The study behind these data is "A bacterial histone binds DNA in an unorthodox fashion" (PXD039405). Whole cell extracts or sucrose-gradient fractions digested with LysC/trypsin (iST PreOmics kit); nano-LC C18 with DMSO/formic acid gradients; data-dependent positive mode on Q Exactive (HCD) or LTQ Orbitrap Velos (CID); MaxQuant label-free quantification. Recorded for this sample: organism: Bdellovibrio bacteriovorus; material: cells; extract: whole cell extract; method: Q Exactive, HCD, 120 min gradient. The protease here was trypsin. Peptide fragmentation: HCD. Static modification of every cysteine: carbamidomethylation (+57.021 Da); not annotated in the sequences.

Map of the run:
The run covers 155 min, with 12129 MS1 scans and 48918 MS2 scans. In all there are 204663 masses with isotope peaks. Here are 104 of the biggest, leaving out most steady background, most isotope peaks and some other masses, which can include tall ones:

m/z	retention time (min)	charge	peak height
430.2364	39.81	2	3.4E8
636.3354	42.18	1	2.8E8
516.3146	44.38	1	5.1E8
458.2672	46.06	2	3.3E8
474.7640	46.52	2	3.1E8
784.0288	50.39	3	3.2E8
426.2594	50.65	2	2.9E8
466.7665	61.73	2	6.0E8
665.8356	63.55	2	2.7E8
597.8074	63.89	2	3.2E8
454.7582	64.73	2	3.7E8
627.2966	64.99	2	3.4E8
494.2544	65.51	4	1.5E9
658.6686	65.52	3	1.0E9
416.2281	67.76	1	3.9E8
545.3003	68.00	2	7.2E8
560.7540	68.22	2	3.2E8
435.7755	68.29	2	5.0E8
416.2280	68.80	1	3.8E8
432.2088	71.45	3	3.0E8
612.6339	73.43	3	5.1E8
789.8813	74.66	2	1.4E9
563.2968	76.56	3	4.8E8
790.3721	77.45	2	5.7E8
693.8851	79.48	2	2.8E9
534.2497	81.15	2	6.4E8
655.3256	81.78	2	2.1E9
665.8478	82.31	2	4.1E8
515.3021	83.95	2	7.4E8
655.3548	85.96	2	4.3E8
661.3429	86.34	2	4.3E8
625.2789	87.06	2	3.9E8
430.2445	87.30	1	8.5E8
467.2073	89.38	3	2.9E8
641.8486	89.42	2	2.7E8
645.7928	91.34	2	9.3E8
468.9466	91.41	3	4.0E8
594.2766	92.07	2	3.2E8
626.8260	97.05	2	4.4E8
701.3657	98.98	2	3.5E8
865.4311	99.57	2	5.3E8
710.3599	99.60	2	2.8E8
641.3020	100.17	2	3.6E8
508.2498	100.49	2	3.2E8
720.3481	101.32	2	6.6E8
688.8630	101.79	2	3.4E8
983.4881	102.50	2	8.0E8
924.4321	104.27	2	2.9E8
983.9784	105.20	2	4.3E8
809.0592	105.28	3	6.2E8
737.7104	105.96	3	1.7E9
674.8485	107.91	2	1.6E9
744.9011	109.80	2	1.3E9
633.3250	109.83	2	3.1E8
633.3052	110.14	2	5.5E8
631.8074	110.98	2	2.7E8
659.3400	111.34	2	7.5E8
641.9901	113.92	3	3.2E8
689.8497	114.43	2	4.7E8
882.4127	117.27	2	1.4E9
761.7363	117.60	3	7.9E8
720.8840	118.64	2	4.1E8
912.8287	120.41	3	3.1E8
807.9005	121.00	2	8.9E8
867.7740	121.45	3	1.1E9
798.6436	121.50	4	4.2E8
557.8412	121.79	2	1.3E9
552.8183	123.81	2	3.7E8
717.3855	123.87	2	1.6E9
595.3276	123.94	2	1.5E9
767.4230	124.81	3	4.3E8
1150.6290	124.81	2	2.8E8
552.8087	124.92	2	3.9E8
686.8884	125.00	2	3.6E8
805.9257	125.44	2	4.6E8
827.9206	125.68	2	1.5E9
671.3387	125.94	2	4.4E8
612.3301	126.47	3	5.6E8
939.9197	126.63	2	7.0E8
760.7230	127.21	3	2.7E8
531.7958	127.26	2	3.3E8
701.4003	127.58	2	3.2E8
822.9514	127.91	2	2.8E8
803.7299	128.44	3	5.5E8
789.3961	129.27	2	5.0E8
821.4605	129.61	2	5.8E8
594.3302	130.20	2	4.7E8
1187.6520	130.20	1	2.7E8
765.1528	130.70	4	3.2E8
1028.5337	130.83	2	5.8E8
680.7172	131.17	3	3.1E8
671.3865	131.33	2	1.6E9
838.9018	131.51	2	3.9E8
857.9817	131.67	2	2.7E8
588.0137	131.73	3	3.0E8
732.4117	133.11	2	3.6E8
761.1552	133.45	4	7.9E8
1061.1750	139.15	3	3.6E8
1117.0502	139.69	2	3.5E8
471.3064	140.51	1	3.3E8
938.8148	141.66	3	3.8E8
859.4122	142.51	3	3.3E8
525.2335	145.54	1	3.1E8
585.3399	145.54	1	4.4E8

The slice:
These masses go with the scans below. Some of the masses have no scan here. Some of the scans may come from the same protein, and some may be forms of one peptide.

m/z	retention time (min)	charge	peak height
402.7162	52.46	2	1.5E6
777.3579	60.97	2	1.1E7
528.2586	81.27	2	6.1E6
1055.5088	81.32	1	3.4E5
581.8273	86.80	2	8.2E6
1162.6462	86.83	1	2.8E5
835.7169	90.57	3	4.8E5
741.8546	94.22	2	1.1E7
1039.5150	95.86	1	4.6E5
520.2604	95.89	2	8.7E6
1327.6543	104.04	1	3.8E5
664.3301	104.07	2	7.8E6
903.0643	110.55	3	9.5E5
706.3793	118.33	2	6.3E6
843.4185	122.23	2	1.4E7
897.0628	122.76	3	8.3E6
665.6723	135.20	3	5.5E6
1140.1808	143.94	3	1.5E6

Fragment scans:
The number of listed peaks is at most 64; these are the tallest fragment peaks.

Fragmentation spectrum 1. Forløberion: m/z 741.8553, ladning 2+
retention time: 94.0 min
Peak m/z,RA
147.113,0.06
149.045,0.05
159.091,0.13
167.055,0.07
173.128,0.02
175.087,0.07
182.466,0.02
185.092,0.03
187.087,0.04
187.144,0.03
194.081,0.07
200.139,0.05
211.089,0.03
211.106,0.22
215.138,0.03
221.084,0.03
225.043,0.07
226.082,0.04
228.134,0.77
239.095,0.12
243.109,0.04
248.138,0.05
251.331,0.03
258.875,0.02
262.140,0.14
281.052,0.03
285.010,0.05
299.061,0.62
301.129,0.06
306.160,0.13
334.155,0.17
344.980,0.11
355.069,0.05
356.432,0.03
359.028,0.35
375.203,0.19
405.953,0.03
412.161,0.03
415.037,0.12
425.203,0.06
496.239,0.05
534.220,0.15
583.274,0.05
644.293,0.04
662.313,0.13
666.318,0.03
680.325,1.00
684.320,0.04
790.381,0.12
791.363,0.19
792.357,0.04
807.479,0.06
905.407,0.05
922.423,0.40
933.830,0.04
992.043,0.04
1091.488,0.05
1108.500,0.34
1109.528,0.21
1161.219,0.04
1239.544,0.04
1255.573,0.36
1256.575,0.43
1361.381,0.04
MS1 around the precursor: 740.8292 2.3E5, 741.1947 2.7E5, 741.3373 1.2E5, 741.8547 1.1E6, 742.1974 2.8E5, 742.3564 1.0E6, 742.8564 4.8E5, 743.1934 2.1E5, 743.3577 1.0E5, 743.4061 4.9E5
Sequence: VQFWNQPSAYDK (almost certain)
From: Uncharacterized protein (Bd2356, Q6MKN2)
Marked peaks:
y1: 147.113
immonium W: 159.091
int(PS): 185.092
a2: 200.139
b2-NH3: 211.106
b2: 228.134
int(NQ): 243.109
y2: 262.140
int(WN): 301.129
int(FW-CO): 306.160
int(FW): 334.155
b3: 375.203
y3: 425.203
y4: 496.239
int(PSAYD): 534.220
y5: 583.274
y6-H2O: 662.313
y6: 680.325
y7-NH3: 791.363
y8-NH3: 905.407
y8: 922.423
y9-NH3: 1091.488
y9: 1108.500
y10: 1255.573
y10 M+1: 1256.575

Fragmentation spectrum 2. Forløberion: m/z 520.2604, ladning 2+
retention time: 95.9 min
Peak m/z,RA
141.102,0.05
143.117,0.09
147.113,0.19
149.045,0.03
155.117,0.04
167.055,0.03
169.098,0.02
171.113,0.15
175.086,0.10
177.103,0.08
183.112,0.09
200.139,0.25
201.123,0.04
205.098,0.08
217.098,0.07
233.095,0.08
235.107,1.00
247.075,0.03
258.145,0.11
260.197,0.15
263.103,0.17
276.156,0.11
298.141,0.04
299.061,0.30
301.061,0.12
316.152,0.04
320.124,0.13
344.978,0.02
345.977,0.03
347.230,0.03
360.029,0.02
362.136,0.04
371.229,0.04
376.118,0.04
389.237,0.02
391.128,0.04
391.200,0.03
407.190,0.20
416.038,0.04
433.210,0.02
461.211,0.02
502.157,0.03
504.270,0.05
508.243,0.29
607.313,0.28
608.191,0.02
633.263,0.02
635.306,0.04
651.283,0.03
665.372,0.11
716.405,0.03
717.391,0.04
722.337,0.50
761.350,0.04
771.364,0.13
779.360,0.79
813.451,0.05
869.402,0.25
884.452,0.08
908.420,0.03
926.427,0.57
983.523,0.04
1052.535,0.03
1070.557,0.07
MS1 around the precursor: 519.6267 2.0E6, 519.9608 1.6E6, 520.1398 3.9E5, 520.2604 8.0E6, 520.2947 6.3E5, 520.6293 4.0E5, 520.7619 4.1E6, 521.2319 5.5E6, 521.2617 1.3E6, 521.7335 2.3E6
Sequence: LGFDVTMEK (almost certain)
From: Uncharacterized protein (Bd2356, Q6MKN2)
Marked peaks:
a2: 143.117
y1: 147.113
b2: 171.113
y2-H2O: 258.145
y2: 276.156
int(DVT-H2O): 298.141
int(DVT): 316.152
int(TME): 362.136
y3: 407.190
b4: 433.210
y4: 508.243
y5: 607.313
y6: 722.337
y7: 869.402
y8-H2O: 908.420
y8: 926.427
Probably co-isolated: DFGSMDELK, 2+, precursor 521.23. Ions: y2 260.197, b2 263.103, b3 320.124, y3 389.237, y4 504.270, y5 635.306, y7 779.360

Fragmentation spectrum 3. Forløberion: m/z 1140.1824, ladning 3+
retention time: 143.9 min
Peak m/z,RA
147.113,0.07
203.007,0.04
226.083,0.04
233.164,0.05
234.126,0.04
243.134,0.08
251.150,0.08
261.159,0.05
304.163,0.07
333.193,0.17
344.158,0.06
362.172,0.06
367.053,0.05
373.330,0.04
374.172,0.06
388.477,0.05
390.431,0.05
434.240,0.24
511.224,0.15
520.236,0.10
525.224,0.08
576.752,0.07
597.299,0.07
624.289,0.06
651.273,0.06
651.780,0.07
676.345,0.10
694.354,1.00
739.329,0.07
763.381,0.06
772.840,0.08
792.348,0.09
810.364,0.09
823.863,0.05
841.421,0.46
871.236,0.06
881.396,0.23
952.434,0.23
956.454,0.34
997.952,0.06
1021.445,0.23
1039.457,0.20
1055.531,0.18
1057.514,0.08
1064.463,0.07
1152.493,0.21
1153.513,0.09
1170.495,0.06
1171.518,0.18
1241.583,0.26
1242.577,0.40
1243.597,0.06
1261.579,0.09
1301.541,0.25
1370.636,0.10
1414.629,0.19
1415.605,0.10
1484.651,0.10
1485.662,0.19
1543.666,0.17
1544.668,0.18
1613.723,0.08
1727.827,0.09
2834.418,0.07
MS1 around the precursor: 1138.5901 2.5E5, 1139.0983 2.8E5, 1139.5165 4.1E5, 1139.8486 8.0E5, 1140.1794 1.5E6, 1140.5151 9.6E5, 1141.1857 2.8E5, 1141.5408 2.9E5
Sequence: IHNCVDAAASMMLEFLENEGEVDFPYTWK via the M+2 peak (almost certain)
From: Uncharacterized protein (Bd2087, Q6MLC5)
Marked peaks:
y1: 147.113
int(FL-CO): 233.164
int(LE): 243.134
b2: 251.150
int(FL): 261.159
y2: 333.193
int(VDF): 362.172
int(MLE): 374.172
y3: 434.240
b10-H2O^2+: 511.224
b10^2+: 520.236
b4: 525.224
b11-H2O^2+: 576.752
y4: 597.299
b5: 624.289
b12^2+: 651.273
b12^2+ M+1: 651.780
y5-H2O: 676.345
y5: 694.354
b6: 739.329
b7-H2O: 792.348
b7: 810.364
y6: 841.421
b8: 881.396
b9: 952.434
y7: 956.454
b10-H2O: 1021.445
b10: 1039.457
y8: 1055.531
b11-H2O: 1152.493
b11: 1170.495
y10: 1241.583
y10 M+1: 1242.577
b12: 1301.541
y11: 1370.636
b13: 1414.629
y12: 1484.651
y12 M+1: 1485.662
b14: 1543.666
b14 M+1: 1544.668
y13: 1613.723

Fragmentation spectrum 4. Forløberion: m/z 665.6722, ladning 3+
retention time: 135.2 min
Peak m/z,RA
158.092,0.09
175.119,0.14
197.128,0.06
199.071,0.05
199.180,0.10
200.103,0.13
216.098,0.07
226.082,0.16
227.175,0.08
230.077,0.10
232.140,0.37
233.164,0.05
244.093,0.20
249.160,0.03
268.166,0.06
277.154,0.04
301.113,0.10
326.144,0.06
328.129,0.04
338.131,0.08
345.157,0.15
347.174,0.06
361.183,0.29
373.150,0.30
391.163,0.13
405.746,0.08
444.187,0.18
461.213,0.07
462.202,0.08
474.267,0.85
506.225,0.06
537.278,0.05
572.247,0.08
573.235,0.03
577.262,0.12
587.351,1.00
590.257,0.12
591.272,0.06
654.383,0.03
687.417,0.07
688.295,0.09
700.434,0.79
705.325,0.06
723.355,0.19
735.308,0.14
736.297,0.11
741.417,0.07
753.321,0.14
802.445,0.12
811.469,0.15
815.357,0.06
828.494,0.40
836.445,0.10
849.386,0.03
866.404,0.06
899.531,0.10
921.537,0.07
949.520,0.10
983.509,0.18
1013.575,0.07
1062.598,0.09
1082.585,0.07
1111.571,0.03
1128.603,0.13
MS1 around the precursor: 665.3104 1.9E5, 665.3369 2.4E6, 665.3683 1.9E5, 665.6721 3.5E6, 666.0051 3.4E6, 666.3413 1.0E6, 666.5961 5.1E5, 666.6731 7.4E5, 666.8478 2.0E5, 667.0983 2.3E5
Sequence: ENFAQYLDNAQLIIEGR via the M+1 peak (almost certain)
From: Uncharacterized protein (Bd2087, Q6MLC5)
Marked peaks:
y1-NH3: 158.092
y1: 175.119
int(LI-CO): 199.180
int(AQ): 200.103
a2: 216.098
b2-H2O: 226.082
int(LI): 227.175
int(DN): 230.077
y2: 232.140
b2: 244.093
int(YL-CO): 249.160
int(YL): 277.154
int(DNA): 301.113
int(FAQ): 347.174
y3: 361.183
b3-H2O: 373.150
b3: 391.163
y7-H2O^2+: 405.746
b4-H2O: 444.187
int(NFAQ): 461.213
b4: 462.202
y4: 474.267
int(YLDN): 506.225
b5-H2O: 572.247
b5-NH3: 573.235
y5: 587.351
b5: 590.257
y6: 700.434
b6-H2O: 735.308
b6-NH3: 736.297
b6: 753.321
y7-NH3: 811.469
y7: 828.494
b7-NH3: 849.386
b7: 866.404
y8: 899.531
y9: 1013.575
y10-NH3: 1111.571
y10: 1128.603

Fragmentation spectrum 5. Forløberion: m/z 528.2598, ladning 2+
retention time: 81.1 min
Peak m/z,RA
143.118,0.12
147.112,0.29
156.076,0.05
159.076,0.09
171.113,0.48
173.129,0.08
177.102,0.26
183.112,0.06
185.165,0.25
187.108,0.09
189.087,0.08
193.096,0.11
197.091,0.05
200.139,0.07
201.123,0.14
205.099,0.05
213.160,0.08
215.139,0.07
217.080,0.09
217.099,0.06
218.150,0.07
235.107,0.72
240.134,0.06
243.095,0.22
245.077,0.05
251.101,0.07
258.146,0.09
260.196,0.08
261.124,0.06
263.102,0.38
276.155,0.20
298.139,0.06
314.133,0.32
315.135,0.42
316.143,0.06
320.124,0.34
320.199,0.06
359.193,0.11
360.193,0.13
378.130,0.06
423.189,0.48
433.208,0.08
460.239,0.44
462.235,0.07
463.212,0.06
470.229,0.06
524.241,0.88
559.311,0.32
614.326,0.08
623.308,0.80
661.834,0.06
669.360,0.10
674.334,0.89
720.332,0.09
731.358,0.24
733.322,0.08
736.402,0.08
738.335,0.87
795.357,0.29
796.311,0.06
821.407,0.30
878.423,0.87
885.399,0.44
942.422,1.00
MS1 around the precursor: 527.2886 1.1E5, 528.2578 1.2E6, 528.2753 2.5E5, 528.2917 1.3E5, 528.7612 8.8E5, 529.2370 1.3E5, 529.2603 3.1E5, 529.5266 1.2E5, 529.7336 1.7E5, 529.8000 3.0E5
Against scan 2, the neutral mass is about 16.00 Da heavier. Recurring here: scan 2's b2, b4, y1 and y2. Moved by the same mass: that scan's y3 to 423.189, y4 to 524.241, y5 to 623.308, y6 to 738.335, y7 to 885.399.
Sequence: LGFDVTM[Oxidation]EK (almost certain)
From: Uncharacterized protein (Bd2356, Q6MKN2)
Marked peaks:
a2: 143.118
y1: 147.112
b2: 171.113
y2-H2O: 258.146
y2: 276.155
int(GFD): 320.124
y3-CH4SO: 359.193
int(TM[Oxidation]E): 378.130
y3: 423.189
b4: 433.208
y4-CH4SO: 460.239
y4: 524.241
y5-CH4SO: 559.311
y5: 623.308
y6-CH4SO: 674.334
y6: 738.335
y7-CH4SO: 821.407
y8-CH4SO: 878.423
y7: 885.399
y8: 942.422

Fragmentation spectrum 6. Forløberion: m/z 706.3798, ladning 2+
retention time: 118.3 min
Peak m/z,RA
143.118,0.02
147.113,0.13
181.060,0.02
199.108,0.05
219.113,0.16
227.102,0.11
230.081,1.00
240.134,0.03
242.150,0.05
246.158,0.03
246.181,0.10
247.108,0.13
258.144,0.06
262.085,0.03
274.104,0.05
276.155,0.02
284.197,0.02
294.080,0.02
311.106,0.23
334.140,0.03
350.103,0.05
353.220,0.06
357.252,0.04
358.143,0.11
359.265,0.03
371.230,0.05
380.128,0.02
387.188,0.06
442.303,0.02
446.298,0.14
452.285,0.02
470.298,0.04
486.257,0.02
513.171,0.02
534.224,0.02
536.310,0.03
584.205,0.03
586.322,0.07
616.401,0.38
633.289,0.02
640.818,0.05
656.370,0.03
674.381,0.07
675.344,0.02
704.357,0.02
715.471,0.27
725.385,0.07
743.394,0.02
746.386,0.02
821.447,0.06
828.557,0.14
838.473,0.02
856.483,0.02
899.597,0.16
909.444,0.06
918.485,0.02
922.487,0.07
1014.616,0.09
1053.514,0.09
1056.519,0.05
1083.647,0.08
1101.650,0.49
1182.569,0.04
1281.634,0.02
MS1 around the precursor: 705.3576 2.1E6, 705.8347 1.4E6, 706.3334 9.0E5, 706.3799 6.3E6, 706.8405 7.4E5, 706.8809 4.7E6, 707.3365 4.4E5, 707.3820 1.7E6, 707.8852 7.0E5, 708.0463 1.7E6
Sequence: YM[Oxidation]SDALVGLSLVK (almost certain)
From: Uncharacterized protein (Bd2356, Q6MKN2)
Marked peaks:
y1: 147.113
int(GLS-H2O): 240.134
y2: 246.181
b2-CH4SO: 247.108
int(GLS): 258.144
int(SDA): 274.104
int(ALV): 284.197
b2: 311.106
b3-CH4SO: 334.140
int(M[Oxidation]SD): 350.103
y3: 359.265
int(GLSL): 371.230
b3-H2O: 380.128
int(SDAL): 387.188
y4: 446.298
b4: 513.171
b5: 584.205
y6: 616.401
b6-CH4SO: 633.289
prec-CH4SO^2+: 674.381
y7: 715.471
y8: 828.557
y9: 899.597
y10: 1014.616
y11-H2O: 1083.647
y11: 1101.650

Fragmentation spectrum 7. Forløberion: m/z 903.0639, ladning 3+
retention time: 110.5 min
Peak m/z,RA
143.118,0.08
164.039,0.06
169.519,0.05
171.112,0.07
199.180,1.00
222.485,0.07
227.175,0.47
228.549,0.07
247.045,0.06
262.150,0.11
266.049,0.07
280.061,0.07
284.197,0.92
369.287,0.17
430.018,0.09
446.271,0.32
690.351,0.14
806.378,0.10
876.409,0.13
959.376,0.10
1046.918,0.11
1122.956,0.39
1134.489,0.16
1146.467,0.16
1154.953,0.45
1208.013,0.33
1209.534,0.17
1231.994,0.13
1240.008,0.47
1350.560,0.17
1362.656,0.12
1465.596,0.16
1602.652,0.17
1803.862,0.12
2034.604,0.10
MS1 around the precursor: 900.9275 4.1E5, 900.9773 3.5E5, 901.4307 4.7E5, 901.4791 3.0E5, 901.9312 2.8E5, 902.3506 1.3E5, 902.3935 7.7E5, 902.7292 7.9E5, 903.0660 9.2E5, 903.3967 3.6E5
Sequence: LLGLSEDDM[Oxidation]LHDTDEEADEDALSR via the M+2 peak (almost certain)
From: Uncharacterized protein (Bd2087, Q6MLC5)
Marked peaks:
int(LG-CO): 143.118
int(LG): 171.112
a2: 199.180
b2: 227.175
y2: 262.150
b3: 284.197
y4: 446.271
y6: 690.351
y8: 876.409
y18^2+: 1046.918
y20-CH4SO^2+: 1122.956
y10: 1134.489
y20^2+: 1154.953
y22-CH4SO^2+: 1208.013
y22^2+: 1240.008
y12: 1350.560
y13: 1465.596
y14: 1602.652

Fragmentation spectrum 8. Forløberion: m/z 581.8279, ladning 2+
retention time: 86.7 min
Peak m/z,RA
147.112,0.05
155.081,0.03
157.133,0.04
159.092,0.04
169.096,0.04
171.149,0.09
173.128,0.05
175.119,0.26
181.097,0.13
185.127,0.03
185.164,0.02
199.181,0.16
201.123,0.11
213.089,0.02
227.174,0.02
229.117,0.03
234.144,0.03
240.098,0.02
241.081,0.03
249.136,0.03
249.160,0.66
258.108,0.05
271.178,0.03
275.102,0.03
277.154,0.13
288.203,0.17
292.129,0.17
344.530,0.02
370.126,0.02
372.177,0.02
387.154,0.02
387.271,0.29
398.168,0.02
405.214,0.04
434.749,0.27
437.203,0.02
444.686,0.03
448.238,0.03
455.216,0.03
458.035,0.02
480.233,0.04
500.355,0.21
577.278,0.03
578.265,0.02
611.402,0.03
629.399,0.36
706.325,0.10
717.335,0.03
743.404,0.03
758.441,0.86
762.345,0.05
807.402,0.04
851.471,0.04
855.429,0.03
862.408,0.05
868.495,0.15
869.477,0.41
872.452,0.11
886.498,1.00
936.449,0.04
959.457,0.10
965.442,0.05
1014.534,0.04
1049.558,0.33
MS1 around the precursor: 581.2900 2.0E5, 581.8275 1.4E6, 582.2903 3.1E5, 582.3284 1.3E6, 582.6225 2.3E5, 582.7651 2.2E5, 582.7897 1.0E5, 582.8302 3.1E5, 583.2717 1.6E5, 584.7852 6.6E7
Sequence: IYQEEIVLR (almost certain)
From: Uncharacterized protein (Bd2087, Q6MLC5)
Marked peaks:
y1: 175.119
int(QE-H2O): 240.098
a2: 249.160
int(QE): 258.108
y2-NH3: 271.178
b2: 277.154
y2: 288.203
int(YQ): 292.129
int(EEI): 372.177
int(QEE): 387.154
y3: 387.271
b3: 405.214
y7-H2O^2+: 434.749
y4: 500.355
y5: 629.399
y6: 758.441
y7-H2O: 868.495
y7-NH3: 869.477
y7: 886.498
y8: 1049.558

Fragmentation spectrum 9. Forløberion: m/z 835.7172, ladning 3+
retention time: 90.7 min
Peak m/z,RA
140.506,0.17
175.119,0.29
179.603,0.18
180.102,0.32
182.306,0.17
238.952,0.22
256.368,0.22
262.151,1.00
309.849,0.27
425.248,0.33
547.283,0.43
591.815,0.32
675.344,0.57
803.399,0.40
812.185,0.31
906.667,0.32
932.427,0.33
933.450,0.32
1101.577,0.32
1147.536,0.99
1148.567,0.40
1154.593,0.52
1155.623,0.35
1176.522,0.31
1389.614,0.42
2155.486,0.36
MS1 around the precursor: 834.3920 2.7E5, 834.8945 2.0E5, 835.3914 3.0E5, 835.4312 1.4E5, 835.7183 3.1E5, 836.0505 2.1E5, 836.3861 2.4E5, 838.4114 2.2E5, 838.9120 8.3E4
Sequence: LAQANFEVSM[Oxidation]SYSQEQQDAVSR via the M+1 peak (highly likely)
From: Uncharacterized protein (Bd2087, Q6MLC5)
Marked peaks:
y1: 175.119
y2: 262.151
y5: 547.283
y6: 675.344
y7: 803.399
y10: 1147.536

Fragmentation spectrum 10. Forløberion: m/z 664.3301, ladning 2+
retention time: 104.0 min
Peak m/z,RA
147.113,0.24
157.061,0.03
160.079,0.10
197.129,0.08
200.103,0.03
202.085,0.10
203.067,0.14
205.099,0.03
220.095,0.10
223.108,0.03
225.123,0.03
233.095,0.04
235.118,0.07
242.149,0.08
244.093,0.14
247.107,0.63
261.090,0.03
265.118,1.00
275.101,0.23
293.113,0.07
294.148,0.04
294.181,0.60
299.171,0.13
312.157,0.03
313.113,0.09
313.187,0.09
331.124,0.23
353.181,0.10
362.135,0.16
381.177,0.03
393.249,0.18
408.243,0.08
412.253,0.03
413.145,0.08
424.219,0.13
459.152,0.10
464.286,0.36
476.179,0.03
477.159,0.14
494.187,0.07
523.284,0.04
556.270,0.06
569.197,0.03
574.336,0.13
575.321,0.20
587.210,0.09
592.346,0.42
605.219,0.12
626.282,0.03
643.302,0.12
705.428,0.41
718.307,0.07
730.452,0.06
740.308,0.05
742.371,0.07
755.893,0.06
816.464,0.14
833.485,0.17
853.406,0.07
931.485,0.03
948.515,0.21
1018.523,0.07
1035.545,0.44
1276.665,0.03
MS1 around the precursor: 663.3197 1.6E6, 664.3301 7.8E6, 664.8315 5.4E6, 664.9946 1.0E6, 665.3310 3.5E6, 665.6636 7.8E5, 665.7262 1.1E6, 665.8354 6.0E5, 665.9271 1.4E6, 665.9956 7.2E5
Sequence: EYSDQIQAVFK (almost certain)
From: Uncharacterized protein (Bd2087, Q6MLC5)
Marked peaks:
y1: 147.113
int(QA): 200.103
int(SD): 203.067
int(QI): 242.149
int(DQ): 244.093
a2: 265.118
b2-H2O: 275.101
b2: 293.113
y2: 294.181
int(QAV): 299.171
int(SDQ-H2O): 313.113
int(IQA): 313.187
int(SDQ): 331.124
b3-H2O: 362.135
y3: 393.249
int(IQAV): 412.253
y4: 464.286
b4-H2O: 477.159
int(YSDQ): 494.187
y5-NH3: 575.321
y5: 592.346
b5-H2O: 605.219
y6: 705.428
b6-H2O: 718.307
y7-NH3: 816.464
y7: 833.485
y8-NH3: 931.485
y8: 948.515
y9-NH3: 1018.523
y9: 1035.545

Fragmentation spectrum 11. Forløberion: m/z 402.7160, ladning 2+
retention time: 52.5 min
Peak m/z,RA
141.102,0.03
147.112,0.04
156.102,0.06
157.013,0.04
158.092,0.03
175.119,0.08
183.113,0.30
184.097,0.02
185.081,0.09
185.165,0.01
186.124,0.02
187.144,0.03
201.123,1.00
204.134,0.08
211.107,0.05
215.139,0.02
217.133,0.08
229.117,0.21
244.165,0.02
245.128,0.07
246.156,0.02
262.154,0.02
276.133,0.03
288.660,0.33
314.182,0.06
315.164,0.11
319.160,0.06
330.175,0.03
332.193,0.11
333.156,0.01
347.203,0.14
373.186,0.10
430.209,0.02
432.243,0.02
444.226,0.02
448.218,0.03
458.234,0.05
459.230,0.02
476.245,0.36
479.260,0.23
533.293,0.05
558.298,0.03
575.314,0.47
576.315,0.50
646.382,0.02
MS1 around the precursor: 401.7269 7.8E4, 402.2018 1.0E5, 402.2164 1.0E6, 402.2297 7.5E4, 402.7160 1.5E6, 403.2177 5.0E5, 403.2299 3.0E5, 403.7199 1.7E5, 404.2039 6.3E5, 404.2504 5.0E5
Sequence: EVPFQGK (almost certain)
From: Uncharacterized protein (Bd2087, Q6MLC5)
Marked peaks:
y1: 147.112
y2-H2O: 186.124
a2: 201.123
y2: 204.134
b2-H2O: 211.107
int(PF-CO): 217.133
b2: 229.117
int(PF): 245.128
int(FQ): 276.133
y5^2+: 288.660
y3-H2O: 314.182
y3-NH3: 315.164
y3: 332.193
int(FQG): 333.156
int(PFQ): 373.186
int(PFQG): 430.209
y4: 479.260
y5: 576.315

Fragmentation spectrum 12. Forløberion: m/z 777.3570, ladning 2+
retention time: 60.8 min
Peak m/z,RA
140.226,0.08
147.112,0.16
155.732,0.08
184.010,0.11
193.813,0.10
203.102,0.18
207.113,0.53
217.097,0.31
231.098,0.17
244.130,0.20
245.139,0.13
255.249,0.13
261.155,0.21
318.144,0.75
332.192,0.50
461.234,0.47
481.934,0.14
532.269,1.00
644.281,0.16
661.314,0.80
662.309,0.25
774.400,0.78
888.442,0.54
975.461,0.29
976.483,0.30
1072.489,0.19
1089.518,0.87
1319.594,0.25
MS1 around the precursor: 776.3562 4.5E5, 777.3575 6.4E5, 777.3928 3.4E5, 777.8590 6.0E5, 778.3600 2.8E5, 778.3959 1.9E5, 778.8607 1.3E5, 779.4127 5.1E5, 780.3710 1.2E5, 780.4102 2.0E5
Sequence: FSTENSNLEAEANK (almost certain)
From: Uncharacterized protein (Bd2087, Q6MLC5)
Marked peaks:
y1: 147.112
int(TE-CO): 203.102
a2: 207.113
b2-H2O: 217.097
int(TE): 231.098
y2-NH3: 244.130
y2: 261.155
b3-H2O: 318.144
y3: 332.192
y4: 461.234
y5: 532.269
y6-NH3: 644.281
y6: 661.314
y7: 774.400
y8: 888.442
y9: 975.461
y10-NH3: 1072.489
y10: 1089.518
y12: 1319.594

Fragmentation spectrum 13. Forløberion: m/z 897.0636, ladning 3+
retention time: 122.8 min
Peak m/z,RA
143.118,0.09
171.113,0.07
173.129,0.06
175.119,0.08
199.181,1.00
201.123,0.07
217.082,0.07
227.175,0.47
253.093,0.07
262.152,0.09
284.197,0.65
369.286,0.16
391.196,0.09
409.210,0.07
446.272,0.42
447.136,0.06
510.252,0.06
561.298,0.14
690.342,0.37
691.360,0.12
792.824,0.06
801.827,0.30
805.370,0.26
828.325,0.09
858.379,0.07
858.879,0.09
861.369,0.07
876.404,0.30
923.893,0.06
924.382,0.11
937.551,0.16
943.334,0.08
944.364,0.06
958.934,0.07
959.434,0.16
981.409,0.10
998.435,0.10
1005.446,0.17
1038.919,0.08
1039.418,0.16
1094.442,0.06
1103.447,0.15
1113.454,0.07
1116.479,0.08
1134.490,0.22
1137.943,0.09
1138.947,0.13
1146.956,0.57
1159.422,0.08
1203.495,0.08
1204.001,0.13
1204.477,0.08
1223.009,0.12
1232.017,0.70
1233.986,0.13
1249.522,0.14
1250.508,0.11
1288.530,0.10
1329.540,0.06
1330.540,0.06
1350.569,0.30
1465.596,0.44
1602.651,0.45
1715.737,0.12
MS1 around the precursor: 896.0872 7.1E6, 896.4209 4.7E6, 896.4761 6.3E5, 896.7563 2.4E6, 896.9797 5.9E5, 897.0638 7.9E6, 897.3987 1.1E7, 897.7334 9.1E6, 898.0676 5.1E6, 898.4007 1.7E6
Sequence: LLGLSEDDMLHDTDEEADEDALSR (almost certain)
From: Uncharacterized protein (Bd2087, Q6MLC5)
Marked peaks:
int(LG-CO): 143.118
int(LG): 171.113
int(LS-CO): 173.129
y1: 175.119
a2: 199.181
int(LS): 201.123
int(SE): 217.082
b2: 227.175
int(HD): 253.093
y2: 262.152
b3: 284.197
y4: 446.272
int(SEDD): 447.136
y5: 561.298
y6: 690.342
y14-H2O^2+: 792.824
y14^2+: 801.827
y7: 805.370
y15^2+: 858.379
y15^2+ M+1: 858.879
y8: 876.404
y16^2+: 923.893
y17^2+: 981.409
y9: 1005.446
y18^2+: 1038.919
y18^2+ M+1: 1039.418
y19-H2O^2+: 1094.442
y19^2+: 1103.447
b20-H2O^2+: 1113.454
y10-H2O: 1116.479
y10: 1134.490
y20-H2O^2+: 1137.943
y20^2+: 1146.956
y21^2+: 1203.495
y21^2+ M+1: 1204.001
y22-H2O^2+: 1223.009
y22^2+: 1232.017
y11: 1249.522
y12: 1350.569
y13: 1465.596
y14: 1602.651
y15: 1715.737

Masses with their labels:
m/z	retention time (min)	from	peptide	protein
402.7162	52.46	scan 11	EVPFQGK	Uncharacterized protein (Q6MLC5)
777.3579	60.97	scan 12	FSTENSNLEAEANK	Uncharacterized protein (Q6MLC5)
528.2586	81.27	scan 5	LGFDVTM[Oxidation]EK	Uncharacterized protein (Q6MKN2)
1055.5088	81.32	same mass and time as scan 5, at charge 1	LGFDVTM[Oxidation]EK	Uncharacterized protein (Q6MKN2)
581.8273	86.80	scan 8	IYQEEIVLR	Uncharacterized protein (Q6MLC5)
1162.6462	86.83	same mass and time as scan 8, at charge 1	IYQEEIVLR	Uncharacterized protein (Q6MLC5)
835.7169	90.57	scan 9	LAQANFEVSM[Oxidation]SYSQEQQDAVSR via the M+1 peak	Uncharacterized protein (Q6MLC5)
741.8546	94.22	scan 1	VQFWNQPSAYDK	Uncharacterized protein (Q6MKN2)
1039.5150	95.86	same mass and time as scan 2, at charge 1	LGFDVTMEK	Uncharacterized protein (Q6MKN2)
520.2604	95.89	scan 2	LGFDVTMEK	Uncharacterized protein (Q6MKN2)
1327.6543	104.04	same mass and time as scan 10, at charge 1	EYSDQIQAVFK	Uncharacterized protein (Q6MLC5)
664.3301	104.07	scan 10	EYSDQIQAVFK	Uncharacterized protein (Q6MLC5)
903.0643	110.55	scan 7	LLGLSEDDM[Oxidation]LHDTDEEADEDALSR via the M+2 peak	Uncharacterized protein (Q6MLC5)
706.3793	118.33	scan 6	YM[Oxidation]SDALVGLSLVK	Uncharacterized protein (Q6MKN2)
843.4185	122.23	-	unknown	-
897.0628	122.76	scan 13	LLGLSEDDMLHDTDEEADEDALSR	Uncharacterized protein (Q6MLC5)
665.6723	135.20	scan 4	ENFAQYLDNAQLIIEGR via the M+1 peak	Uncharacterized protein (Q6MLC5)
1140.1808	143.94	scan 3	IHNCVDAAASMMLEFLENEGEVDFPYTWK via the M+2 peak	Uncharacterized protein (Q6MLC5)

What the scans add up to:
- Scans 1, 2, 5 and 6: 3 peptides of Uncharacterized protein (Bd2356, Q6MKN2). These scans cover residues 8-16, 25-36 and 45-57 of its 352 residues.
- Scans 3, 4, 7, 8, 9, 10, 11, 12 and 13: 8 peptides of Uncharacterized protein (Bd2087, Q6MLC5). These scans cover residues 17-53, 62-119 and 125-162 of its 208 residues.